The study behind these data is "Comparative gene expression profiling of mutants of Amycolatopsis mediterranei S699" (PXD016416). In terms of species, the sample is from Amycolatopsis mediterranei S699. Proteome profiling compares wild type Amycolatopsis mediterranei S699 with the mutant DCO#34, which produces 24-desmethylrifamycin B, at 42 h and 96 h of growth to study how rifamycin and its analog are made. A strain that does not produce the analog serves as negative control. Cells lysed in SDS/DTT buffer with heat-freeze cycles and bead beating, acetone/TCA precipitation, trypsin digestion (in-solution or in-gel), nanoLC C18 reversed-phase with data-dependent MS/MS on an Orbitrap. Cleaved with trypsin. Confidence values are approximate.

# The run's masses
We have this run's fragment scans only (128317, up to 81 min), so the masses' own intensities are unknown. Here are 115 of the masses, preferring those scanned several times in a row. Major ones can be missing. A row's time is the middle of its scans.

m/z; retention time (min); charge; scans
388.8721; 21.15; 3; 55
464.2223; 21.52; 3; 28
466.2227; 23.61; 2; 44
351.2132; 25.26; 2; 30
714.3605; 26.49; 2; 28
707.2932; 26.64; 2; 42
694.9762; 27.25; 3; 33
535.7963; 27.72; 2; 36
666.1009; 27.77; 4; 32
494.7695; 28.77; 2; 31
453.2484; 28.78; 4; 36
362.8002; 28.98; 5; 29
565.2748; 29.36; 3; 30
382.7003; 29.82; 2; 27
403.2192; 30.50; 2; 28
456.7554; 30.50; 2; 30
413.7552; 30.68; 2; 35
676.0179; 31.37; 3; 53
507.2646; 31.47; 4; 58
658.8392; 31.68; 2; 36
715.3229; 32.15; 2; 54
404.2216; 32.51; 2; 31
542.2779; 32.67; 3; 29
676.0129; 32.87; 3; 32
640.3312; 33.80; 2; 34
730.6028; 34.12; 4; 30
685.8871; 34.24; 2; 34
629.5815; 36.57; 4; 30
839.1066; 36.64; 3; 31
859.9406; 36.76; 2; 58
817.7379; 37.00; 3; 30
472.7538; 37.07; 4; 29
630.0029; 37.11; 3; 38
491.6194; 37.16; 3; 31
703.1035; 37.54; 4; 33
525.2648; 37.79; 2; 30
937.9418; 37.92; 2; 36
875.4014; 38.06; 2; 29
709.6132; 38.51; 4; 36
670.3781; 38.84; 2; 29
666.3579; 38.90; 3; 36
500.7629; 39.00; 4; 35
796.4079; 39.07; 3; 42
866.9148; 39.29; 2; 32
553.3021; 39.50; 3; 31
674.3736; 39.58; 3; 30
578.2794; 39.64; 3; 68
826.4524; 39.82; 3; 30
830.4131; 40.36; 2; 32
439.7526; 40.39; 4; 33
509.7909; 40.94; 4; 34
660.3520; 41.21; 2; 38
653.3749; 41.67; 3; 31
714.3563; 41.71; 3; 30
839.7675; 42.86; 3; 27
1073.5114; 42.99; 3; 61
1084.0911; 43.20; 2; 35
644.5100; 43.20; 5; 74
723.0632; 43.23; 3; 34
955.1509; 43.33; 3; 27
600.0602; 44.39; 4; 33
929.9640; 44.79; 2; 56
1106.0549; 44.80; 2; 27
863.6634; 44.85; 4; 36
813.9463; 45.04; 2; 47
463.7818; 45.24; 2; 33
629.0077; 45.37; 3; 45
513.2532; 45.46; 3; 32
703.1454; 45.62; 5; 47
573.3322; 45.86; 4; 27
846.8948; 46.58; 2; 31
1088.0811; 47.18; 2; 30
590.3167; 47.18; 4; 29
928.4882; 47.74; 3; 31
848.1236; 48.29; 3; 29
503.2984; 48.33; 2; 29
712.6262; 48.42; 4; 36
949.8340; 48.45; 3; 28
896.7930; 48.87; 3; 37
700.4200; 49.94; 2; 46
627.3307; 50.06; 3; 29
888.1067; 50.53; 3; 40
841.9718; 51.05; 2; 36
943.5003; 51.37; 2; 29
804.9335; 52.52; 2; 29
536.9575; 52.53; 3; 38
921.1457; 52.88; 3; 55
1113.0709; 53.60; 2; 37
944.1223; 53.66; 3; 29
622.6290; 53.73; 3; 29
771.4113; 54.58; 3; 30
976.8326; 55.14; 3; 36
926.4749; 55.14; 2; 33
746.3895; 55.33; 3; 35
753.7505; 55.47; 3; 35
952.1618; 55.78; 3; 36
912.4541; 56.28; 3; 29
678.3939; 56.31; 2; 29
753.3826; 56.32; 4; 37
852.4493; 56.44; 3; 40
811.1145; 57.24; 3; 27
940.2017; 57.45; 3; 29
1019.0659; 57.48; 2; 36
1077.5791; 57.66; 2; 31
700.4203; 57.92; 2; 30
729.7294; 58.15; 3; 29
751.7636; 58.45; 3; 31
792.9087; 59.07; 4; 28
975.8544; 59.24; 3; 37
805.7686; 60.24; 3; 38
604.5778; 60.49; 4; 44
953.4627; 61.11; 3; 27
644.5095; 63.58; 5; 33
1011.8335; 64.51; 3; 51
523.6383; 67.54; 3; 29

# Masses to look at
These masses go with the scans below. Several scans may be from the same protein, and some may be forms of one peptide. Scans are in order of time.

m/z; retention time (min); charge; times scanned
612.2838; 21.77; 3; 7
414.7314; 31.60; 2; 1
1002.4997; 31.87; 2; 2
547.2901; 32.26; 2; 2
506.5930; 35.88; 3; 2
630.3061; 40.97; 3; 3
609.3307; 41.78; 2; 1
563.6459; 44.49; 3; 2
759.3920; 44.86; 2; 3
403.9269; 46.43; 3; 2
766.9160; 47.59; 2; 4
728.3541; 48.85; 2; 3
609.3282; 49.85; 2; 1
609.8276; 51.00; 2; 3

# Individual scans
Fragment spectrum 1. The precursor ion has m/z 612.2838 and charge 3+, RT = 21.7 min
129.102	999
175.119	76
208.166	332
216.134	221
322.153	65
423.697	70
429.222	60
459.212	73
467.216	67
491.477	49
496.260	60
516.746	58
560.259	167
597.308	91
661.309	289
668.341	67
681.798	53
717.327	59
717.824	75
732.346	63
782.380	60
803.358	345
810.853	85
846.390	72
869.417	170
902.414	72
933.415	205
Possible peptides:
  SKGEAGTGDVSNATTHM[+15.9949]R, probability 99%
Source protein: Pyridoxal 5'-phosphate synthase subunit PdxS (pdxS, A0A9R0P088)
Annotation:
129.102	999	?
175.119	76	y1
208.166	332	?
216.134	221	b2
322.153	65	y2
423.697	70	y7²⁺
429.222	60	?
459.212	73	y3
467.216	67	y8²⁺
491.477	49	?
496.260	60	y4-CH4SO
516.746	58	y9²⁺
560.259	167	y4
597.308	91	y5-CH4SO
661.309	289	y5
668.341	67	?
681.798	53	y13²⁺
717.327	59	y14²⁺
717.824	75	y14²⁺ 13C
732.346	63	y6
782.380	60	?
803.358	345	b9
810.853	85	?
846.390	72	y7
869.417	170	y8-CH4SO
902.414	72	b10
933.415	205	y8

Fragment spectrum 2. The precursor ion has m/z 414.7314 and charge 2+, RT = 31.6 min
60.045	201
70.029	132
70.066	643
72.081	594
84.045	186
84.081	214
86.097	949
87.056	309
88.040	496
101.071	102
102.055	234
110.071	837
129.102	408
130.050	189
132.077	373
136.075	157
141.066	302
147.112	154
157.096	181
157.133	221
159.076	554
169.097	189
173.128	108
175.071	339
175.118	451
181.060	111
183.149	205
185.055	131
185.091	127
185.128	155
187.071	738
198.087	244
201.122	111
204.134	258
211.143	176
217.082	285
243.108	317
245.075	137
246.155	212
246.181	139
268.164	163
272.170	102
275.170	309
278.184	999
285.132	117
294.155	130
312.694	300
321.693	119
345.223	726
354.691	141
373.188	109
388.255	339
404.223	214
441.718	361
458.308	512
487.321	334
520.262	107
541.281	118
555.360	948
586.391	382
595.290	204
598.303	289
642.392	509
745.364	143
Possible peptides:
  GESPIVAR, probability 99%
Source protein: Condensation domain-containing protein involved in non-ribosomal peptide synthesis (RAM_31965, A0A9R0P1Z3)
Annotation:
60.045	201	immonium S
70.029	132	?
70.066	643	immonium P
72.081	594	immonium V
84.045	186	immonium E-H2O
84.081	214	?
86.097	949	immonium L/I
87.056	309	?
88.040	496	?
101.071	102	?
102.055	234	immonium E
110.071	837	?
129.102	408	?
130.050	189	?
132.077	373	?
136.075	157	?
141.066	302	?
147.112	154	?
157.096	181	int(SP-CO)
157.133	221	?
159.076	554	a2
169.097	189	?
173.128	108	?
175.071	339	?
175.118	451	y1
181.060	111	?
183.149	205	int(PI-CO)
185.055	131	?
185.091	127	int(SP)
185.128	155	?
187.071	738	b2
198.087	244	?
201.122	111	?
204.134	258	?
211.143	176	int(PI)
217.082	285	int(ES)
243.108	317	?
245.075	137	?
246.155	212	y2
246.181	139	?
268.164	163	?
272.170	102	?
275.170	309	?
278.184	999	y5²⁺
285.132	117	?
294.155	130	?
312.694	300	y6-H2O²⁺
321.693	119	?
345.223	726	y3
354.691	141	?
373.188	109	?
388.255	339	?
404.223	214	?
441.718	361	?
458.308	512	y4
487.321	334	?
520.262	107	?
541.281	118	?
555.360	948	y5
586.391	382	?
595.290	204	?
598.303	289	?
642.392	509	y6
745.364	143	?

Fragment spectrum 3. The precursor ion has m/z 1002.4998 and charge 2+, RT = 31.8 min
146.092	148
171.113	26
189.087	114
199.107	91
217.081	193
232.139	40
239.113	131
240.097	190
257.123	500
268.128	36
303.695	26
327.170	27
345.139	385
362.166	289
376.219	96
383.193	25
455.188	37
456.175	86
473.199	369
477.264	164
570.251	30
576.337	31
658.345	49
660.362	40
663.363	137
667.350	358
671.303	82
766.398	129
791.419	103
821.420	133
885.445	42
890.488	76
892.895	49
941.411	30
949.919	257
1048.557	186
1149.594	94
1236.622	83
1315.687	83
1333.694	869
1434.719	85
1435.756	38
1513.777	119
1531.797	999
Possible peptides:
  SEQQPTPSTGTVQSVTGTAK, probability 99%
Source protein: Pyridoxal 5'-phosphate synthase subunit PdxS (pdxS, A0A9R0P088)
Annotation:
146.092	148	?
171.113	26	int(PT-CO)
189.087	114	a2
199.107	91	int(PT)
217.081	193	b2
232.139	40	?
239.113	131	?
240.097	190	?
257.123	500	int(QQ)
268.128	36	?
303.695	26	?
327.170	27	?
345.139	385	b3
362.166	289	?
376.219	96	y4
383.193	25	int(PTPS)
455.188	37	b4-H2O
456.175	86	b4-NH3
473.199	369	b4
477.264	164	y5
570.251	30	b5
576.337	31	y6
658.345	49	y14-H2O²⁺
660.362	40	?
663.363	137	y7
667.350	358	y14²⁺
671.303	82	b6
766.398	129	y16²⁺
791.419	103	y8
821.420	133	y17-H2O²⁺
885.445	42	y18-H2O²⁺
890.488	76	y9
892.895	49	?
941.411	30	?
949.919	257	?
1048.557	186	y11
1149.594	94	y12
1236.622	83	y13
1315.687	83	y14-H2O
1333.694	869	y14
1434.719	85	y15
1435.756	38	?
1513.777	119	y16-H2O
1531.797	999	y16

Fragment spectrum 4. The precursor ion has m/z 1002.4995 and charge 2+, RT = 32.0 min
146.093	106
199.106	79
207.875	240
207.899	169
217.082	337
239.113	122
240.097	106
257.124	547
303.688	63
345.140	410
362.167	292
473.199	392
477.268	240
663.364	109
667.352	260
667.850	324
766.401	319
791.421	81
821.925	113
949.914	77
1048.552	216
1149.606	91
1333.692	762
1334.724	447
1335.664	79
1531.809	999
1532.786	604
The same precursor as scan 3 and at about the same time. The peaks in common include scan 3's y7, y8, y11, y12, y14, y14²⁺, y16 and y16²⁺.
Possible peptides:
  SEQQPTPSTGTVQSVTGTAK, probability 90%
Source protein: Pyridoxal 5'-phosphate synthase subunit PdxS (pdxS, A0A9R0P088)
Annotation:
146.093	106	?
199.106	79	int(PT)
207.875	240	?
207.899	169	?
217.082	337	b2
239.113	122	?
240.097	106	?
257.124	547	int(QQ)
303.688	63	?
345.140	410	b3
362.167	292	?
473.199	392	b4
477.268	240	y5
663.364	109	y7
667.352	260	y14²⁺
667.850	324	y14²⁺ 13C
766.401	319	y16²⁺
791.421	81	y8
821.925	113	y17-NH3²⁺
949.914	77	?
1048.552	216	y11
1149.606	91	y12
1333.692	762	y14
1334.724	447	?
1335.664	79	?
1531.809	999	y16
1532.786	604	?

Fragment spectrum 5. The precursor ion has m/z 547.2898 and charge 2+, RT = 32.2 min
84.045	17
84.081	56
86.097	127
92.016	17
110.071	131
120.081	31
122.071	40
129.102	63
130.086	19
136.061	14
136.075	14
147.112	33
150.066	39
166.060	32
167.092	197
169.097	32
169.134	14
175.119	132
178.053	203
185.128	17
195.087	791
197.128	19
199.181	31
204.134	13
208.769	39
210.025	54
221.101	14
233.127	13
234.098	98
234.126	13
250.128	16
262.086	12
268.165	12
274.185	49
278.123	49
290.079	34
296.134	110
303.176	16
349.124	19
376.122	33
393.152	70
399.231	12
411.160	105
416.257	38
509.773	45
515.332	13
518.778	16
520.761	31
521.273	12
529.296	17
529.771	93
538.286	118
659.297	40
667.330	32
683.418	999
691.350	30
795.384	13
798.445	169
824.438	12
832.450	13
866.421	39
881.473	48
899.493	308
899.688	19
Possible peptides:
  GHTDPAVLQR, probability 99%
Source protein: Condensation domain-containing protein involved in non-ribosomal peptide synthesis (RAM_31965, A0A9R0P1Z3)
Annotation:
84.045	17	immonium Q-NH3
84.081	56	?
86.097	127	immonium L/I
92.016	17	?
110.071	131	immonium H
120.081	31	?
122.071	40	?
129.102	63	?
130.086	19	?
136.061	14	?
136.075	14	?
147.112	33	?
150.066	39	?
166.060	32	?
167.092	197	a2
169.097	32	int(PA)
169.134	14	?
175.119	132	y1
178.053	203	?
185.128	17	?
195.087	791	b2
197.128	19	?
199.181	31	?
204.134	13	?
208.769	39	?
210.025	54	?
221.101	14	?
233.127	13	?
234.098	98	?
234.126	13	?
250.128	16	?
262.086	12	?
268.165	12	int(PAV)
274.185	49	?
278.123	49	b3-H2O
290.079	34	?
296.134	110	b3
303.176	16	y2
349.124	19	?
376.122	33	?
393.152	70	b4-H2O
399.231	12	y3-NH3
411.160	105	b4
416.257	38	y3
509.773	45	y9-H2O²⁺
515.332	13	y4
518.778	16	y9²⁺
520.761	31	?
521.273	12	?
529.296	17	?
529.771	93	?
538.286	118	prec-H2O²⁺
659.297	40	?
667.330	32	?
683.418	999	y6
691.350	30	?
795.384	13	?
798.445	169	y7
824.438	12	?
832.450	13	?
866.421	39	?
881.473	48	?
899.493	308	y8
899.688	19	?

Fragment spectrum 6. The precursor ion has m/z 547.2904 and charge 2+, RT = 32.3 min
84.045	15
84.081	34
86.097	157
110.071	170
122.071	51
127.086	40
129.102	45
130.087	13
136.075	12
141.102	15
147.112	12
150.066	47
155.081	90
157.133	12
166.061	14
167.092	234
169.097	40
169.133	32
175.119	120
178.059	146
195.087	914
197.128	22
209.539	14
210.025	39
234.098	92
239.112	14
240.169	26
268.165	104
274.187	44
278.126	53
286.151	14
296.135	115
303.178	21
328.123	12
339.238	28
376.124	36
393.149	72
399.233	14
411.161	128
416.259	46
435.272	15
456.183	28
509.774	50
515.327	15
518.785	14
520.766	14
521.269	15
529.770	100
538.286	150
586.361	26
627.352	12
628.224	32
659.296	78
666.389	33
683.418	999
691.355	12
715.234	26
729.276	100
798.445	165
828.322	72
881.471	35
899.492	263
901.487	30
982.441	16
Same precursor as scan 5 and at about the same time. Shared peaks include scan 5's y1, y2, y3, y4, y6, y7, y8 and y9²⁺.
Possible peptides:
  GHTDPAVLQR, probability 99%
Source protein: Condensation domain-containing protein involved in non-ribosomal peptide synthesis (RAM_31965, A0A9R0P1Z3)
Annotation:
84.045	15	immonium Q-NH3
84.081	34	?
86.097	157	immonium L/I
110.071	170	immonium H
122.071	51	?
127.086	40	?
129.102	45	?
130.087	13	?
136.075	12	?
141.102	15	int(PA-CO)
147.112	12	?
150.066	47	?
155.081	90	?
157.133	12	?
166.061	14	?
167.092	234	a2
169.097	40	int(PA)
169.133	32	?
175.119	120	y1
178.059	146	?
195.087	914	b2
197.128	22	?
209.539	14	?
210.025	39	?
234.098	92	?
239.112	14	int(HT)
240.169	26	?
268.165	104	int(PAV)
274.187	44	?
278.126	53	b3-H2O
286.151	14	y2-NH3
296.135	115	b3
303.178	21	y2
328.123	12	?
339.238	28	?
376.124	36	?
393.149	72	b4-H2O
399.233	14	y3-NH3
411.161	128	b4
416.259	46	y3
435.272	15	?
456.183	28	?
509.774	50	y9-H2O²⁺
515.327	15	y4
518.785	14	y9²⁺
520.766	14	?
521.269	15	?
529.770	100	?
538.286	150	prec-H2O²⁺
586.361	26	y5
627.352	12	?
628.224	32	?
659.296	78	?
666.389	33	y6-NH3
683.418	999	y6
691.355	12	?
715.234	26	?
729.276	100	?
798.445	165	y7
828.322	72	?
881.471	35	?
899.492	263	y8
901.487	30	?
982.441	16	?

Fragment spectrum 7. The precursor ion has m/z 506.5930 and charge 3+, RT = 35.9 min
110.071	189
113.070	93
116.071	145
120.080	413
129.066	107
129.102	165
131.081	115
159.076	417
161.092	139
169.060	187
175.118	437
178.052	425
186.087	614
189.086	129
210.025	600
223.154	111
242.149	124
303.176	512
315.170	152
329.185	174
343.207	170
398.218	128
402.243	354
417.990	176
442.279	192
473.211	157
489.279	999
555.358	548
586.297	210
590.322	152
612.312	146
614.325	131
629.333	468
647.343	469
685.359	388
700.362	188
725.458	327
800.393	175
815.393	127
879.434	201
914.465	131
Possible peptides:
  STFHLVDAGTSVQR, probability 99%
Source protein: Condensation domain-containing protein involved in non-ribosomal peptide synthesis (RAM_31965, A0A9R0P1Z3)
Annotation:
110.071	189	immonium H
113.070	93	?
116.071	145	?
120.080	413	immonium F
129.066	107	int(AG)
129.102	165	?
131.081	115	int(GT-CO)
159.076	417	int(GT)
161.092	139	a2
169.060	187	?
175.118	437	y1
178.052	425	?
186.087	614	?
189.086	129	b2
210.025	600	?
223.154	111	?
242.149	124	?
303.176	512	y2
315.170	152	y6-H2O²⁺
329.185	174	?
343.207	170	?
398.218	128	int(FHL)
402.243	354	y3
417.990	176	?
442.279	192	?
473.211	157	b4
489.279	999	y4
555.358	548	?
586.297	210	b5
590.322	152	y5
612.312	146	?
614.325	131	?
629.333	468	y6-H2O
647.343	469	y6
685.359	388	b6
700.362	188	y7-H2O
725.458	327	?
800.393	175	b7
815.393	127	y8-H2O
879.434	201	?
914.465	131	y9-H2O

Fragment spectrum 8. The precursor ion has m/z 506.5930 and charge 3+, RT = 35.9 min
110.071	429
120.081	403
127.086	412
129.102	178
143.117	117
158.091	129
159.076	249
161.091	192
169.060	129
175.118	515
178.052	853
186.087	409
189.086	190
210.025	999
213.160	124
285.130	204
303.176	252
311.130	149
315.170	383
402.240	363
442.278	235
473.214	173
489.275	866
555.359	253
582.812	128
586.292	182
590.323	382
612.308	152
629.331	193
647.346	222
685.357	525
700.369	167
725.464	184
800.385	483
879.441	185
Same precursor as scan 7 and at about the same time. Shared peaks include scan 7's b6, b7, y1, y2, y3, y4, y5 and y6.
Possible peptides:
  STFHLVDAGTSVQR, probability 99%
Source protein: Condensation domain-containing protein involved in non-ribosomal peptide synthesis (RAM_31965, A0A9R0P1Z3)
Annotation:
110.071	429	immonium H
120.081	403	immonium F
127.086	412	?
129.102	178	?
143.117	117	?
158.091	129	y1-NH3
159.076	249	int(GT)
161.091	192	a2
169.060	129	?
175.118	515	y1
178.052	853	?
186.087	409	?
189.086	190	b2
210.025	999	?
213.160	124	int(LV)
285.130	204	int(FH)
303.176	252	y2
311.130	149	?
315.170	383	y6-H2O²⁺
402.240	363	y3
442.278	235	?
473.214	173	b4
489.275	866	y4
555.359	253	?
582.812	128	y11-H2O²⁺
586.292	182	b5
590.323	382	y5
612.308	152	?
629.331	193	y6-H2O
647.346	222	y6
685.357	525	b6
700.369	167	y7-H2O
725.464	184	?
800.385	483	b7
879.441	185	?

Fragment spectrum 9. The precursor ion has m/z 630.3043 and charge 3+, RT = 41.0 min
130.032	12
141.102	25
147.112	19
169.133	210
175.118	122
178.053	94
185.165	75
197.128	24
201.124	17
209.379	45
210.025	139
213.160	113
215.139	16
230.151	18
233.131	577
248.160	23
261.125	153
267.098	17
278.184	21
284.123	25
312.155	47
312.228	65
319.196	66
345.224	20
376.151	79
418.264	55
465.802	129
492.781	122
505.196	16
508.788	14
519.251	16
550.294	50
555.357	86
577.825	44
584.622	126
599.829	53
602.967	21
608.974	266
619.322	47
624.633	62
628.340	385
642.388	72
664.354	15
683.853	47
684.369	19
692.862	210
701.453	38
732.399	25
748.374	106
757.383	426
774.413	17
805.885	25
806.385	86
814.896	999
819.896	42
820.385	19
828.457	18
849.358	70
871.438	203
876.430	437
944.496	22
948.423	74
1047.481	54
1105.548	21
Compared with scan 2, the neutral mass is about 1060.44 Da heavier. The peaks in common include that scan's y1, y3, y5, y5²⁺ and y6.
Possible peptides:
  M[+15.9949]LDEEGVDRGESPIVAR, probability 90%
Source protein: Condensation domain-containing protein involved in non-ribosomal peptide synthesis (RAM_31965, A0A9R0P1Z3)
Annotation:
130.032	12	?
141.102	25	?
147.112	19	?
169.133	210	?
175.118	122	y1
178.053	94	?
185.165	75	int(IV-CO)
197.128	24	b2-CH4SO
201.124	17	?
209.379	45	?
210.025	139	?
213.160	113	int(IV)
215.139	16	?
230.151	18	?
233.131	577	a2
248.160	23	?
261.125	153	b2
267.098	17	?
278.184	21	y5²⁺
284.123	25	?
312.155	47	b3-CH4SO
312.228	65	?
319.196	66	?
345.224	20	y3
376.151	79	b3
418.264	55	?
465.802	129	?
492.781	122	y9²⁺
505.196	16	b4
508.788	14	?
519.251	16	?
550.294	50	y10²⁺
555.357	86	y5
577.825	44	?
584.622	126	?
599.829	53	y11²⁺
602.967	21	?
608.974	266	prec-CH4SO³⁺
619.322	47	?
624.633	62	prec-NH3³⁺
628.340	385	y12²⁺
642.388	72	y6
664.354	15	?
683.853	47	y13-H2O²⁺
684.369	19	?
692.862	210	y13²⁺
701.453	38	?
732.399	25	?
748.374	106	y14-H2O²⁺
757.383	426	y14²⁺
774.413	17	?
805.885	25	y15-H2O²⁺
806.385	86	y15-NH3²⁺
814.896	999	y15²⁺
819.896	42	?
820.385	19	?
828.457	18	y8
849.358	70	?
871.438	203	y16²⁺
876.430	437	?
944.496	22	?
948.423	74	?
1047.481	54	?
1105.548	21	?

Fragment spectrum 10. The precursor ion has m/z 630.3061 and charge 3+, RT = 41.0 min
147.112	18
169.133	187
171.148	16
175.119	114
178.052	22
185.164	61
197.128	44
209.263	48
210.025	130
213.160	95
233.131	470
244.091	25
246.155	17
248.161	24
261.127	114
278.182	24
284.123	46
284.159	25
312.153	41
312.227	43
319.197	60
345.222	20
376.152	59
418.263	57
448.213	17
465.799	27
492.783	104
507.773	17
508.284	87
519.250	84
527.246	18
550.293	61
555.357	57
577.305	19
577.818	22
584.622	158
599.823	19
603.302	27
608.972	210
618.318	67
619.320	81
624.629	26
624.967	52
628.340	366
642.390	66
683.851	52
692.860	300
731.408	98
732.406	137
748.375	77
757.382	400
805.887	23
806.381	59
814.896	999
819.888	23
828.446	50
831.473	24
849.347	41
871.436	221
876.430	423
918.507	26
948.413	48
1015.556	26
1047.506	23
Same precursor as scan 9 and at about the same time. The peaks in common include scan 9's y9²⁺, y10²⁺, y11²⁺, y12²⁺, y13²⁺, y14²⁺, y15²⁺ and y16²⁺.
Possible peptides:
  M[+15.9949]LDEEGVDRGESPIVAR, probability 99%
Source protein: Condensation domain-containing protein involved in non-ribosomal peptide synthesis (RAM_31965, A0A9R0P1Z3)
Annotation:
147.112	18	?
169.133	187	?
171.148	16	?
175.119	114	y1
178.052	22	?
185.164	61	int(IV-CO)
197.128	44	b2-CH4SO
209.263	48	?
210.025	130	?
213.160	95	int(IV)
233.131	470	a2
244.091	25	?
246.155	17	y2
248.161	24	?
261.127	114	b2
278.182	24	y5²⁺
284.123	46	?
284.159	25	?
312.153	41	b3-CH4SO
312.227	43	?
319.197	60	?
345.222	20	y3
376.152	59	b3
418.263	57	?
448.213	17	?
465.799	27	?
492.783	104	y9²⁺
507.773	17	?
508.284	87	?
519.250	84	?
527.246	18	?
550.293	61	y10²⁺
555.357	57	y5
577.305	19	?
577.818	22	?
584.622	158	?
599.823	19	y11²⁺
603.302	27	?
608.972	210	prec-CH4SO³⁺
618.318	67	?
619.320	81	?
624.629	26	prec-NH3³⁺
624.967	52	prec-NH3³⁺ 13C
628.340	366	y12²⁺
642.390	66	y6
683.851	52	y13-H2O²⁺
692.860	300	y13²⁺
731.408	98	?
732.406	137	?
748.375	77	y14-H2O²⁺
757.382	400	y14²⁺
805.887	23	y15-H2O²⁺
806.381	59	y15-NH3²⁺
814.896	999	y15²⁺
819.888	23	?
828.446	50	y8
831.473	24	?
849.347	41	?
871.436	221	y16²⁺
876.430	423	?
918.507	26	?
948.413	48	?
1015.556	26	?
1047.506	23	?
Probably co-isolated: AGDPSVLVAASDR/2 at m/z 629.32, with b3 (244.091), y4 (448.213), y5 (519.250), b6 (527.246), y6 (618.318)

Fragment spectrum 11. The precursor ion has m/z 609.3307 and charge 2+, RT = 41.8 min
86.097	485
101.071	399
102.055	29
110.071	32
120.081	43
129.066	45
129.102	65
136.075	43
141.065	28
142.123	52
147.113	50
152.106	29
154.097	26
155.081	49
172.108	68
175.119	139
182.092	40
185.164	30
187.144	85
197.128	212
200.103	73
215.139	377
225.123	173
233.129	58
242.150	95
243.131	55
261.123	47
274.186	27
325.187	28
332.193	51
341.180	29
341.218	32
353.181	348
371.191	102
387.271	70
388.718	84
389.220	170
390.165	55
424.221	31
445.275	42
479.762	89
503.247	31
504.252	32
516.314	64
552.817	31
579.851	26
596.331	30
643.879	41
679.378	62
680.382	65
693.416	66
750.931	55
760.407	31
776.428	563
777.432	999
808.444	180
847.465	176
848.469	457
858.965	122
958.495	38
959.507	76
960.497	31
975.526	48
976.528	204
Possible peptides:
  ELQAPYELVR, probability 99%
Source protein: Pyridoxal 5'-phosphate synthase subunit PdxS (pdxS, A0A9R0P088)
Annotation:
86.097	485	immonium L/I
101.071	399	immonium Q
102.055	29	a1
110.071	32	?
120.081	43	?
129.066	45	?
129.102	65	?
136.075	43	immonium Y
141.065	28	?
142.123	52	?
147.113	50	?
152.106	29	?
154.097	26	?
155.081	49	?
172.108	68	int(QA-CO)
175.119	139	y1
182.092	40	?
185.164	30	?
187.144	85	?
197.128	212	?
200.103	73	int(QA)
215.139	377	a2
225.123	173	b2-H2O
233.129	58	int(PY-CO)
242.150	95	int(LQ)
243.131	55	b2
261.123	47	int(PY)
274.186	27	y2
325.187	28	?
332.193	51	?
341.180	29	?
341.218	32	?
353.181	348	b3-H2O
371.191	102	b3
387.271	70	y3
388.718	84	y6²⁺
389.220	170	?
390.165	55	int(PYE)
424.221	31	b4-H2O
445.275	42	?
479.762	89	?
503.247	31	int(PYEL)
504.252	32	?
516.314	64	y4
552.817	31	?
579.851	26	?
596.331	30	?
643.879	41	?
679.378	62	y5
680.382	65	?
693.416	66	?
750.931	55	?
760.407	31	?
776.428	563	y6
777.432	999	?
808.444	180	?
847.465	176	y7
848.469	457	?
858.965	122	?
958.495	38	y8-NH3
959.507	76	?
960.497	31	?
975.526	48	y8
976.528	204	?

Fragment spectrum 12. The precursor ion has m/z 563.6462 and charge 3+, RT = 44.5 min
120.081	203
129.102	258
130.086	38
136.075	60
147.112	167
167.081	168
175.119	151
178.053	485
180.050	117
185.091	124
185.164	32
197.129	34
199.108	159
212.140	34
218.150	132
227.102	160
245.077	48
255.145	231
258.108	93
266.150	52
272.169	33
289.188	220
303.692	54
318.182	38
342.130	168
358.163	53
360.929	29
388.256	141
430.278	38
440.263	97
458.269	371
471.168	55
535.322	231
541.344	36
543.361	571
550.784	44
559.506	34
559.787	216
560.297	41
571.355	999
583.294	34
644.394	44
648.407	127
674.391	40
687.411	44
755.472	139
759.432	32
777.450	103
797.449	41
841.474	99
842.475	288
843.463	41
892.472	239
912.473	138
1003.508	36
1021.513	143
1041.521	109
Possible peptides:
  RLTSLPEDELFVAAK, probability 99%
Source protein: Pyridoxal 5'-phosphate synthase subunit PdxS (pdxS, A0A9R0P088)
Annotation:
120.081	203	immonium F
129.102	258	y1-H2O
130.086	38	y1-NH3
136.075	60	?
147.112	167	y1
167.081	168	?
175.119	151	?
178.053	485	?
180.050	117	?
185.091	124	?
185.164	32	?
197.129	34	?
199.108	159	int(PE-CO)
212.140	34	?
218.150	132	y2
227.102	160	int(PE)
245.077	48	int(ED)
255.145	231	?
258.108	93	?
266.150	52	?
272.169	33	?
289.188	220	y3
303.692	54	?
318.182	38	int(FVA)
342.130	168	int(PED)
358.163	53	?
360.929	29	?
388.256	141	y4
430.278	38	a4
440.263	97	b4-H2O
458.269	371	b4
471.168	55	int(PEDE)
535.322	231	y5
541.344	36	?
543.361	571	a5
550.784	44	y10-H2O²⁺
559.506	34	?
559.787	216	y10²⁺
560.297	41	?
571.355	999	b5
583.294	34	?
644.394	44	?
648.407	127	y6
674.391	40	?
687.411	44	?
755.472	139	?
759.432	32	y7-H2O
777.450	103	y7
797.449	41	b7
841.474	99	?
842.475	288	?
843.463	41	?
892.472	239	y8
912.473	138	b8
1003.508	36	y9-H2O
1021.513	143	y9
1041.521	109	b9

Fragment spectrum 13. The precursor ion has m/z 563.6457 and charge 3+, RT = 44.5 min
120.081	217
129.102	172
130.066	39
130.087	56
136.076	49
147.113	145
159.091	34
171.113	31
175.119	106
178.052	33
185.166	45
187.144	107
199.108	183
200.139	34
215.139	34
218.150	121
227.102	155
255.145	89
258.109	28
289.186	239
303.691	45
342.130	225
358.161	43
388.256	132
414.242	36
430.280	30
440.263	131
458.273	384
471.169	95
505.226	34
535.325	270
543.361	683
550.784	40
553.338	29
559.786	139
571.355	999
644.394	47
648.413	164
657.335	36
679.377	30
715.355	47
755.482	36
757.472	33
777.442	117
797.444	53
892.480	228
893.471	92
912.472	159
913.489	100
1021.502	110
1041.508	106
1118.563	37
Same precursor as scan 12 and at about the same time. The peaks in common include that scan's y3, y4, y5, y6, y7, y8, y9 and y10²⁺.
Possible peptides:
  RLTSLPEDELFVAAK, probability 99%
Source protein: Pyridoxal 5'-phosphate synthase subunit PdxS (pdxS, A0A9R0P088)
Annotation:
120.081	217	immonium F
129.102	172	y1-H2O
130.066	39	?
130.087	56	y1-NH3
136.076	49	?
147.113	145	y1
159.091	34	?
171.113	31	int(VA)
175.119	106	?
178.052	33	?
185.166	45	?
187.144	107	int(LT-CO)
199.108	183	int(PE-CO)
200.139	34	y2-H2O
215.139	34	int(LT)
218.150	121	y2
227.102	155	int(PE)
255.145	89	?
258.109	28	?
289.186	239	y3
303.691	45	?
342.130	225	int(PED)
358.161	43	int(DEL)
388.256	132	y4
414.242	36	?
430.280	30	?
440.263	131	b4-H2O
458.273	384	b4
471.169	95	int(PEDE)
505.226	34	int(DELF)
535.325	270	y5
543.361	683	a5
550.784	40	y10-H2O²⁺
553.338	29	b5-H2O
559.786	139	y10²⁺
571.355	999	b5
644.394	47	?
648.413	164	y6
657.335	36	?
679.377	30	?
715.355	47	?
755.482	36	?
757.472	33	?
777.442	117	y7
797.444	53	b7
892.480	228	y8
893.471	92	?
912.472	159	b8
913.489	100	?
1021.502	110	y9
1041.508	106	b9
1118.563	37	y10

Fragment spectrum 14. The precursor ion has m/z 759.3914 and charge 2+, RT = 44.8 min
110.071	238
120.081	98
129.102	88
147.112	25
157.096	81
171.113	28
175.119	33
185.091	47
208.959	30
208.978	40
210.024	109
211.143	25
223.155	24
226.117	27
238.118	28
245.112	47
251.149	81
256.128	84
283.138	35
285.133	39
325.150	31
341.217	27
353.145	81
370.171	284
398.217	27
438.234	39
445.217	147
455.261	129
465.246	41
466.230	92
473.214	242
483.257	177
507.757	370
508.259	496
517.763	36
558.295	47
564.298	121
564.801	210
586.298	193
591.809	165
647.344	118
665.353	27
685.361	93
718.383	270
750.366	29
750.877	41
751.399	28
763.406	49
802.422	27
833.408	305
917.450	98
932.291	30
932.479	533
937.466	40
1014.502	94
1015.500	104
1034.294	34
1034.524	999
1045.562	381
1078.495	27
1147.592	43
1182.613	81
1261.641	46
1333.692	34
The same neutral mass as scan 7, at another charge, but 9 min later. The peaks in common include scan 7's b4, b5, b6, y1 and y6.
Possible peptides:
  STFHLVDAGTSVQR, probability 99%
Source protein: Condensation domain-containing protein involved in non-ribosomal peptide synthesis (RAM_31965, A0A9R0P1Z3)
Annotation:
110.071	238	immonium H
120.081	98	immonium F
129.102	88	?
147.112	25	?
157.096	81	?
171.113	28	?
175.119	33	y1
185.091	47	?
208.959	30	?
208.978	40	?
210.024	109	?
211.143	25	?
223.155	24	?
226.117	27	?
238.118	28	?
245.112	47	?
251.149	81	?
256.128	84	?
283.138	35	?
285.133	39	?
325.150	31	?
341.217	27	?
353.145	81	?
370.171	284	?
398.217	27	int(FHL)
438.234	39	?
445.217	147	a4
455.261	129	?
465.246	41	int(HLVD)
466.230	92	?
473.214	242	b4
483.257	177	?
507.757	370	?
508.259	496	?
517.763	36	?
558.295	47	?
564.298	121	?
564.801	210	?
586.298	193	b5
591.809	165	y11²⁺
647.344	118	y6
665.353	27	y12²⁺
685.361	93	b6
718.383	270	y7
750.366	29	?
750.877	41	prec-NH3²⁺
751.399	28	?
763.406	49	?
802.422	27	?
833.408	305	y8
917.450	98	?
932.291	30	?
932.479	533	y9
937.466	40	?
1014.502	94	?
1015.500	104	?
1034.294	34	?
1034.524	999	?
1045.562	381	y10
1078.495	27	?
1147.592	43	?
1182.613	81	y11
1261.641	46	?
1333.692	34	?

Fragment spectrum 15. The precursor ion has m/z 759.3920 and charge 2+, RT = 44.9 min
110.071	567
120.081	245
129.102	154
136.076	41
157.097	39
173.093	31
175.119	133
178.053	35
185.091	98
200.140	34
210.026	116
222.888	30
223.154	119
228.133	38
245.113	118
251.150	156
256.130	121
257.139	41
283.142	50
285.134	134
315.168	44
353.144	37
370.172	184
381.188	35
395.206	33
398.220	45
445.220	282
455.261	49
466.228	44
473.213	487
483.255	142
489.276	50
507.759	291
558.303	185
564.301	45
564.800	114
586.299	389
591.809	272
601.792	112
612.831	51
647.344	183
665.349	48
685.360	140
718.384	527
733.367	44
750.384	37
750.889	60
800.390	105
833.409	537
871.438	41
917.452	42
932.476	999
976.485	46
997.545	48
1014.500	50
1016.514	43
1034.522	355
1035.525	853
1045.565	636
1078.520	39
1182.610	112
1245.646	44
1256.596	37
Same precursor as scan 14 and at about the same time. The peaks in common include scan 14's y6, y7, y8, y9, y10, y11, y11²⁺ and y12²⁺.
Possible peptides:
  STFHLVDAGTSVQR, probability 99%
Source protein: Condensation domain-containing protein involved in non-ribosomal peptide synthesis (RAM_31965, A0A9R0P1Z3)
Annotation:
110.071	567	immonium H
120.081	245	immonium F
129.102	154	?
136.076	41	?
157.097	39	?
173.093	31	?
175.119	133	y1
178.053	35	?
185.091	98	?
200.140	34	int(VQ-CO)
210.026	116	?
222.888	30	?
223.154	119	int(HL-CO)
228.133	38	int(VQ)
245.113	118	?
251.150	156	int(HL)
256.130	121	?
257.139	41	int(FH-CO)
283.142	50	?
285.134	134	int(FH)
315.168	44	int(SVQ)
353.144	37	?
370.172	184	?
381.188	35	?
395.206	33	?
398.220	45	int(FHL)
445.220	282	a4
455.261	49	?
466.228	44	?
473.213	487	b4
483.255	142	?
489.276	50	y4
507.759	291	?
558.303	185	a5
564.301	45	?
564.800	114	?
586.299	389	b5
591.809	272	y11²⁺
601.792	112	?
612.831	51	?
647.344	183	y6
665.349	48	y12²⁺
685.360	140	b6
718.384	527	y7
733.367	44	?
750.384	37	prec-H2O²⁺
750.889	60	prec-NH3²⁺
800.390	105	b7
833.409	537	y8
871.438	41	b8
917.452	42	?
932.476	999	y9
976.485	46	?
997.545	48	?
1014.500	50	?
1016.514	43	?
1034.522	355	?
1035.525	853	?
1045.565	636	y10
1078.520	39	?
1182.610	112	y11
1245.646	44	?
1256.596	37	?

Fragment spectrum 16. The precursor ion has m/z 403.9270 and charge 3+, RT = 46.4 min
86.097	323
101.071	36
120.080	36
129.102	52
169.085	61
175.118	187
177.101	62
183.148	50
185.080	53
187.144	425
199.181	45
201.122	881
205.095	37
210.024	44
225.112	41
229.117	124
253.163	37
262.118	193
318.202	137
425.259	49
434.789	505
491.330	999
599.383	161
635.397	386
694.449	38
Possible peptides:
  DLLLRPTLLR, probability 90%
Source protein: Condensation domain-containing protein involved in non-ribosomal peptide synthesis (RAM_31965, A0A9R0P1Z3)
Annotation:
86.097	323	immonium L/I
101.071	36	?
120.080	36	?
129.102	52	?
169.085	61	?
175.118	187	y1
177.101	62	?
183.148	50	?
185.080	53	?
187.144	425	?
199.181	45	?
201.122	881	a2
205.095	37	?
210.024	44	?
225.112	41	?
229.117	124	b2
253.163	37	?
262.118	193	?
318.202	137	?
425.259	49	?
434.789	505	y7²⁺
491.330	999	y8²⁺
599.383	161	y5
635.397	386	?
694.449	38	?

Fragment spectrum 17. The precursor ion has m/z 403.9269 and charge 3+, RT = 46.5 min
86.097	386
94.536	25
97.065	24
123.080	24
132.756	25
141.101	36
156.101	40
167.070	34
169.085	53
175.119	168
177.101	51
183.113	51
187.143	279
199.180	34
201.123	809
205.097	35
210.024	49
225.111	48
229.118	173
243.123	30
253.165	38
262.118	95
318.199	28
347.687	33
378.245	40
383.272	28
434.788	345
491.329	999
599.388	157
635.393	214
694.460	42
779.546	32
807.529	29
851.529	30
The same precursor as scan 16 and at about the same time. The peaks in common include that scan's b2, y1, y5, y7²⁺ and y8²⁺.
Possible peptides:
  DLLLRPTLLR, probability 99%
Source protein: Condensation domain-containing protein involved in non-ribosomal peptide synthesis (RAM_31965, A0A9R0P1Z3)
Annotation:
86.097	386	immonium L/I
94.536	25	?
97.065	24	?
123.080	24	?
132.756	25	?
141.101	36	?
156.101	40	?
167.070	34	?
169.085	53	?
175.119	168	y1
177.101	51	?
183.113	51	?
187.143	279	?
199.180	34	?
201.123	809	a2
205.097	35	?
210.024	49	?
225.111	48	?
229.118	173	b2
243.123	30	?
253.165	38	?
262.118	95	?
318.199	28	?
347.687	33	?
378.245	40	y6²⁺
383.272	28	y3-H2O
434.788	345	y7²⁺
491.329	999	y8²⁺
599.388	157	y5
635.393	214	?
694.460	42	?
779.546	32	?
807.529	29	?
851.529	30	?

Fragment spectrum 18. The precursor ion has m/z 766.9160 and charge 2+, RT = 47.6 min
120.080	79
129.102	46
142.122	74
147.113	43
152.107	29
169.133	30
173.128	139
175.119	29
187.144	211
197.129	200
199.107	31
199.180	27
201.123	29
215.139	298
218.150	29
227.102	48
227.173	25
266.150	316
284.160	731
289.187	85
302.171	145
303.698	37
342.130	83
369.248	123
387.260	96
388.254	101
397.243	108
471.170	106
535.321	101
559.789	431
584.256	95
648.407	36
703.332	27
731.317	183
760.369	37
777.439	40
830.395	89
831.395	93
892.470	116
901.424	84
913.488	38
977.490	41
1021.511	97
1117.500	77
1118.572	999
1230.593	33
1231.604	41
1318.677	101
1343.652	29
Compared with scan 13, the neutral mass is about 156.10 Da lighter. Recurring here: scan 13's y3, y4, y5, y6, y8, y9, y10 and y10²⁺. Shifted by that mass: that scan's b4 to 302.171 (b3 here).
Possible peptides:
  LTSLPEDELFVAAK, probability 99%
Source protein: Pyridoxal 5'-phosphate synthase subunit PdxS (pdxS, A0A9R0P088)
Annotation:
120.080	79	immonium F
129.102	46	y1-H2O
142.122	74	?
147.113	43	y1
152.107	29	?
169.133	30	?
173.128	139	?
175.119	29	?
187.144	211	a2
197.129	200	b2-H2O
199.107	31	int(PE-CO)
199.180	27	?
201.123	29	y2-NH3
215.139	298	b2
218.150	29	y2
227.102	48	int(PE)
227.173	25	?
266.150	316	?
284.160	731	b3-H2O
289.187	85	y3
302.171	145	b3
303.698	37	?
342.130	83	int(PED)
369.248	123	?
387.260	96	?
388.254	101	y4
397.243	108	b4-H2O
471.170	106	int(PEDE)
535.321	101	y5
559.789	431	y10²⁺
584.256	95	int(PEDEL)
648.407	36	y6
703.332	27	?
731.317	183	?
760.369	37	?
777.439	40	?
830.395	89	?
831.395	93	?
892.470	116	y8
901.424	84	?
913.488	38	?
977.490	41	?
1021.511	97	y9
1117.500	77	?
1118.572	999	y10
1230.593	33	?
1231.604	41	?
1318.677	101	y12
1343.652	29	?

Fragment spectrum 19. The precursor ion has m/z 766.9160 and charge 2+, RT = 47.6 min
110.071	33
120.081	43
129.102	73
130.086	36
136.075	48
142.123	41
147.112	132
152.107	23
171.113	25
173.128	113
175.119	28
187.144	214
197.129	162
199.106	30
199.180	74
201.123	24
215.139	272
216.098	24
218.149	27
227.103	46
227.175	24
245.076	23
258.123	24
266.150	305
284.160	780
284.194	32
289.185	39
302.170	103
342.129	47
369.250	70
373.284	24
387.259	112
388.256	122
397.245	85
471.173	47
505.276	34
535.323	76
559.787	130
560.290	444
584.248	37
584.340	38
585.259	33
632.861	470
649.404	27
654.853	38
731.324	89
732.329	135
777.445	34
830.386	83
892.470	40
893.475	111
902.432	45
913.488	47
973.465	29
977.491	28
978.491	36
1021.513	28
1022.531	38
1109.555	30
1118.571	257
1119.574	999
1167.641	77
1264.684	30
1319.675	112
The same precursor as scan 18 and at about the same time. The peaks in common include scan 18's y2, y3, y4, y5, y8, y9, y10 and y10²⁺.
Possible peptides:
  LTSLPEDELFVAAK, probability 99%
Source protein: Pyridoxal 5'-phosphate synthase subunit PdxS (pdxS, A0A9R0P088)
Annotation:
110.071	33	?
120.081	43	immonium F
129.102	73	y1-H2O
130.086	36	y1-NH3
136.075	48	?
142.123	41	?
147.112	132	y1
152.107	23	?
171.113	25	?
173.128	113	?
175.119	28	?
187.144	214	a2
197.129	162	b2-H2O
199.106	30	?
199.180	74	?
201.123	24	y2-NH3
215.139	272	b2
216.098	24	?
218.149	27	y2
227.103	46	?
227.175	24	?
245.076	23	?
258.123	24	?
266.150	305	?
284.160	780	b3-H2O
284.194	32	?
289.185	39	y3
302.170	103	b3
342.129	47	int(PED)
369.250	70	?
373.284	24	?
387.259	112	?
388.256	122	y4
397.245	85	b4-H2O
471.173	47	int(PEDE)
505.276	34	?
535.323	76	y5
559.787	130	y10²⁺
560.290	444	?
584.248	37	?
584.340	38	?
585.259	33	?
632.861	470	?
649.404	27	?
654.853	38	?
731.324	89	int(PEDELF)
732.329	135	?
777.445	34	y7
830.386	83	?
892.470	40	y8
893.475	111	?
902.432	45	?
913.488	47	?
973.465	29	?
977.491	28	?
978.491	36	?
1021.513	28	y9
1022.531	38	?
1109.555	30	?
1118.571	257	y10
1119.574	999	?
1167.641	77	?
1264.684	30	?
1319.675	112	?

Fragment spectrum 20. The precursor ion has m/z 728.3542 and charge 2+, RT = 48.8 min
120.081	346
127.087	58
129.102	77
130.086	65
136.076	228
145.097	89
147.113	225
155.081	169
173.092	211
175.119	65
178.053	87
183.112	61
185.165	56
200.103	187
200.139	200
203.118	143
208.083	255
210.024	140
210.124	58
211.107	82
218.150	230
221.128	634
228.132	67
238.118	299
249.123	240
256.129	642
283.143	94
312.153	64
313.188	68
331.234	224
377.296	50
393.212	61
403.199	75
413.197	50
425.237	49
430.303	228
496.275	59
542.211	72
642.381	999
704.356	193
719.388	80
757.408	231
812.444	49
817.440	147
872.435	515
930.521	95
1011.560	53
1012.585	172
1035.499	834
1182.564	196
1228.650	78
Possible peptides:
  ATTFYDDPDVLAK, probability 99%
Source protein: Pyridoxal 5'-phosphate synthase subunit PdxS (pdxS, A0A9R0P088)
Annotation:
120.081	346	immonium F
127.087	58	?
129.102	77	y1-H2O
130.086	65	y1-NH3
136.076	228	immonium Y
145.097	89	a2
147.113	225	y1
155.081	169	b2-H2O
173.092	211	b2
175.119	65	?
178.053	87	?
183.112	61	?
185.165	56	?
200.103	187	?
200.139	200	y2-H2O
203.118	143	?
208.083	255	?
210.024	140	?
210.124	58	?
211.107	82	?
218.150	230	y2
221.128	634	int(TF-CO)
228.132	67	?
238.118	299	?
249.123	240	int(TF)
256.129	642	b3-H2O
283.143	94	?
312.153	64	int(PDV)
313.188	68	?
331.234	224	y3
377.296	50	?
393.212	61	?
403.199	75	b4-H2O
413.197	50	?
425.237	49	int(PDVL)
430.303	228	y4
496.275	59	int(PDVLA)
542.211	72	?
642.381	999	y6
704.356	193	?
719.388	80	?
757.408	231	y7
812.444	49	?
817.440	147	?
872.435	515	y8
930.521	95	?
1011.560	53	?
1012.585	172	?
1035.499	834	y9
1182.564	196	y10
1228.650	78	?

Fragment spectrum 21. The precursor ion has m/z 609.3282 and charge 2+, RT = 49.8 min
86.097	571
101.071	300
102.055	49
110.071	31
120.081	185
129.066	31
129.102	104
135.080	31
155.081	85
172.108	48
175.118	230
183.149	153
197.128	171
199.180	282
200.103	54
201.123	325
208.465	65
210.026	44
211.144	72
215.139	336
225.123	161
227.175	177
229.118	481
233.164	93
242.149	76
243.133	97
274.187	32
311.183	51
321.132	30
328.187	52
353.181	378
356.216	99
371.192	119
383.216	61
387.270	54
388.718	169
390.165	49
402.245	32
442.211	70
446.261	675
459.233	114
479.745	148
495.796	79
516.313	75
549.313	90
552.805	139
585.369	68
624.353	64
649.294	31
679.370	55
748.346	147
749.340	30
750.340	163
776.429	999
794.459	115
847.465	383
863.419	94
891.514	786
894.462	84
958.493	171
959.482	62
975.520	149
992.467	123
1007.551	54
Same precursor as scan 11, but 8 min later. Shared peaks include scan 11's y2, y3, y4, y5, y6, y6²⁺, y7 and y8.
Possible peptides:
  ELQAPYELVR, probability 99%
Source protein: Pyridoxal 5'-phosphate synthase subunit PdxS (pdxS, A0A9R0P088)
Annotation:
86.097	571	immonium L/I
101.071	300	immonium Q
102.055	49	a1
110.071	31	?
120.081	185	?
129.066	31	?
129.102	104	?
135.080	31	?
155.081	85	?
172.108	48	int(QA-CO)
175.118	230	y1
183.149	153	?
197.128	171	?
199.180	282	?
200.103	54	int(QA)
201.123	325	?
208.465	65	?
210.026	44	?
211.144	72	?
215.139	336	a2
225.123	161	b2-H2O
227.175	177	?
229.118	481	?
233.164	93	?
242.149	76	int(LQ)
243.133	97	b2
274.187	32	y2
311.183	51	?
321.132	30	?
328.187	52	?
353.181	378	b3-H2O
356.216	99	?
371.192	119	b3
383.216	61	?
387.270	54	y3
388.718	169	y6²⁺
390.165	49	int(PYE)
402.245	32	?
442.211	70	?
446.261	675	?
459.233	114	?
479.745	148	?
495.796	79	?
516.313	75	y4
549.313	90	?
552.805	139	?
585.369	68	?
624.353	64	?
649.294	31	?
679.370	55	y5
748.346	147	?
749.340	30	?
750.340	163	?
776.429	999	y6
794.459	115	?
847.465	383	y7
863.419	94	?
891.514	786	?
894.462	84	?
958.493	171	y8-NH3
959.482	62	?
975.520	149	y8
992.467	123	?
1007.551	54	?

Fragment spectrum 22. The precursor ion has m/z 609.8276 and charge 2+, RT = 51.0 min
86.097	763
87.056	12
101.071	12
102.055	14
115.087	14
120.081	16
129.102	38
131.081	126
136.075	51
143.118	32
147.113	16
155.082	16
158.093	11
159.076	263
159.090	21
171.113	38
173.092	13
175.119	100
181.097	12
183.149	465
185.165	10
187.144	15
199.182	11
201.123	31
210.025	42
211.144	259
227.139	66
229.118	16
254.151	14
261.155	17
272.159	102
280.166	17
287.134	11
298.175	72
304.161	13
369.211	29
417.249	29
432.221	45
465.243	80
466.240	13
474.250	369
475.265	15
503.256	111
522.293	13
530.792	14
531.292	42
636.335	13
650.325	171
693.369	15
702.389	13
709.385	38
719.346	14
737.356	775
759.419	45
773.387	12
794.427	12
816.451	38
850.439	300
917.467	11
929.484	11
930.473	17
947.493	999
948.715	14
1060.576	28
Possible peptides:
  SALPLSFAQER, probability 99%
Source protein: Condensation domain-containing protein involved in non-ribosomal peptide synthesis (RAM_31965, A0A9R0P1Z3)
Annotation:
86.097	763	immonium L/I
87.056	12	?
101.071	12	immonium Q
102.055	14	immonium E
115.087	14	?
120.081	16	immonium F
129.102	38	?
131.081	126	a2
136.075	51	?
143.118	32	?
147.113	16	?
155.082	16	?
158.093	11	y1-NH3
159.076	263	b2
159.090	21	?
171.113	38	?
173.092	13	?
175.119	100	y1
181.097	12	?
183.149	465	int(LP-CO)
185.165	10	?
187.144	15	?
199.182	11	?
201.123	31	int(LS)
210.025	42	?
211.144	259	int(LP)
227.139	66	?
229.118	16	?
254.151	14	b3-H2O
261.155	17	?
272.159	102	b3
280.166	17	int(PLS-H2O)
287.134	11	y2-NH3
298.175	72	int(PLS)
304.161	13	y2
369.211	29	b4
417.249	29	?
432.221	45	y3
465.243	80	y8-H2O²⁺
466.240	13	?
474.250	369	y8²⁺
475.265	15	?
503.256	111	y4
522.293	13	?
530.792	14	y9²⁺
531.292	42	?
636.335	13	?
650.325	171	y5
693.369	15	?
702.389	13	?
709.385	38	?
719.346	14	y6-H2O
737.356	775	y6
759.419	45	?
773.387	12	?
794.427	12	?
816.451	38	?
850.439	300	y7
917.467	11	?
929.484	11	y8-H2O
930.473	17	y8-NH3
947.493	999	y8
948.715	14	?
1060.576	28	y9

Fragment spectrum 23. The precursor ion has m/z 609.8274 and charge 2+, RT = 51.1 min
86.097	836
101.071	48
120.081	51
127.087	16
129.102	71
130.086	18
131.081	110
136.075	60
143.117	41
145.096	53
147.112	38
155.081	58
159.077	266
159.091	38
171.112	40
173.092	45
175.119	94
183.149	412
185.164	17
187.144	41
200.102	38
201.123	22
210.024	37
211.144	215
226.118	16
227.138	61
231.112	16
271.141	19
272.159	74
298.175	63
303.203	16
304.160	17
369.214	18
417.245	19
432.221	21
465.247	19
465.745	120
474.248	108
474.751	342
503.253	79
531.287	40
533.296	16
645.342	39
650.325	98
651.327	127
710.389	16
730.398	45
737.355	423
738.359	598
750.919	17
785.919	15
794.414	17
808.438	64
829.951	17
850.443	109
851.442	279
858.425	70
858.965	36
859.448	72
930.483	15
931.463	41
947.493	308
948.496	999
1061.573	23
Same precursor as scan 22 and at about the same time. Shared peaks include scan 22's y2, y3, y4, y5, y6, y7, y8 and y8²⁺.
Possible peptides:
  SALPLSFAQER, probability 99%
Source protein: Condensation domain-containing protein involved in non-ribosomal peptide synthesis (RAM_31965, A0A9R0P1Z3)
Annotation:
86.097	836	immonium L/I
101.071	48	immonium Q
120.081	51	immonium F
127.087	16	?
129.102	71	?
130.086	18	?
131.081	110	a2
136.075	60	?
143.117	41	?
145.096	53	?
147.112	38	?
155.081	58	?
159.077	266	b2
159.091	38	?
171.112	40	?
173.092	45	?
175.119	94	y1
183.149	412	?
185.164	17	?
187.144	41	?
200.102	38	?
201.123	22	?
210.024	37	?
211.144	215	?
226.118	16	?
227.138	61	?
231.112	16	?
271.141	19	?
272.159	74	b3
298.175	63	int(PLS)
303.203	16	?
304.160	17	y2
369.214	18	b4
417.245	19	?
432.221	21	y3
465.247	19	y8-H2O²⁺
465.745	120	y8-NH3²⁺
474.248	108	y8²⁺
474.751	342	?
503.253	79	y4
531.287	40	?
533.296	16	?
645.342	39	?
650.325	98	y5
651.327	127	?
710.389	16	?
730.398	45	?
737.355	423	y6
738.359	598	?
750.919	17	?
785.919	15	?
794.414	17	?
808.438	64	?
829.951	17	?
850.443	109	y7
851.442	279	?
858.425	70	?
858.965	36	?
859.448	72	?
930.483	15	y8-NH3
931.463	41	?
947.493	308	y8
948.496	999	?
1061.573	23	?

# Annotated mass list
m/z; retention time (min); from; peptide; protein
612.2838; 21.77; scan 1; SKGEAGTGDVSNATTHM[+15.9949]R; pdxS
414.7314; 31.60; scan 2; GESPIVAR; Condensation domain-containing protein involved in non-ribosomal peptide synthesis (A0A9R0P1Z3)
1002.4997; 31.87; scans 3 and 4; SEQQPTPSTGTVQSVTGTAK; pdxS
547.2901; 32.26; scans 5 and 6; GHTDPAVLQR; Condensation domain-containing protein involved in non-ribosomal peptide synthesis (A0A9R0P1Z3)
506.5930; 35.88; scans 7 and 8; STFHLVDAGTSVQR; Condensation domain-containing protein involved in non-ribosomal peptide synthesis (A0A9R0P1Z3)
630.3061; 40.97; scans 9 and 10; M[+15.9949]LDEEGVDRGESPIVAR; Condensation domain-containing protein involved in non-ribosomal peptide synthesis (A0A9R0P1Z3)
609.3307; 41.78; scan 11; ELQAPYELVR; pdxS
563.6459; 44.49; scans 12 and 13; RLTSLPEDELFVAAK; pdxS
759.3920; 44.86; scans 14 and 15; STFHLVDAGTSVQR; Condensation domain-containing protein involved in non-ribosomal peptide synthesis (A0A9R0P1Z3)
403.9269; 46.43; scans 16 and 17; DLLLRPTLLR; Condensation domain-containing protein involved in non-ribosomal peptide synthesis (A0A9R0P1Z3)
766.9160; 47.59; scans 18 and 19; LTSLPEDELFVAAK; pdxS
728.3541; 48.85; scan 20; ATTFYDDPDVLAK; pdxS
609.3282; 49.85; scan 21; ELQAPYELVR; pdxS
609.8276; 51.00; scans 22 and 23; SALPLSFAQER; Condensation domain-containing protein involved in non-ribosomal peptide synthesis (A0A9R0P1Z3)

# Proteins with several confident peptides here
- Scans 1, 3, 4, 11, 12, 13, 18, 19, 20 and 21: 6 peptides of Pyridoxal 5'-phosphate synthase subunit PdxS (pdxS, A0A9R0P088). These scans cover residues 8-27, 167-184, 192-216 and 273-285 of its 313 residues.
- Scans 2, 5, 6, 7, 8, 9, 10, 14, 15, 16, 17, 22 and 23: 6 peptides of Condensation domain-containing protein involved in non-ribosomal peptide synthesis (RAM_31965, A0A9R0P1Z3). These scans cover residues 17-33, 38-48, 72-81, 95-108 and 151-160 of its 1437 residues.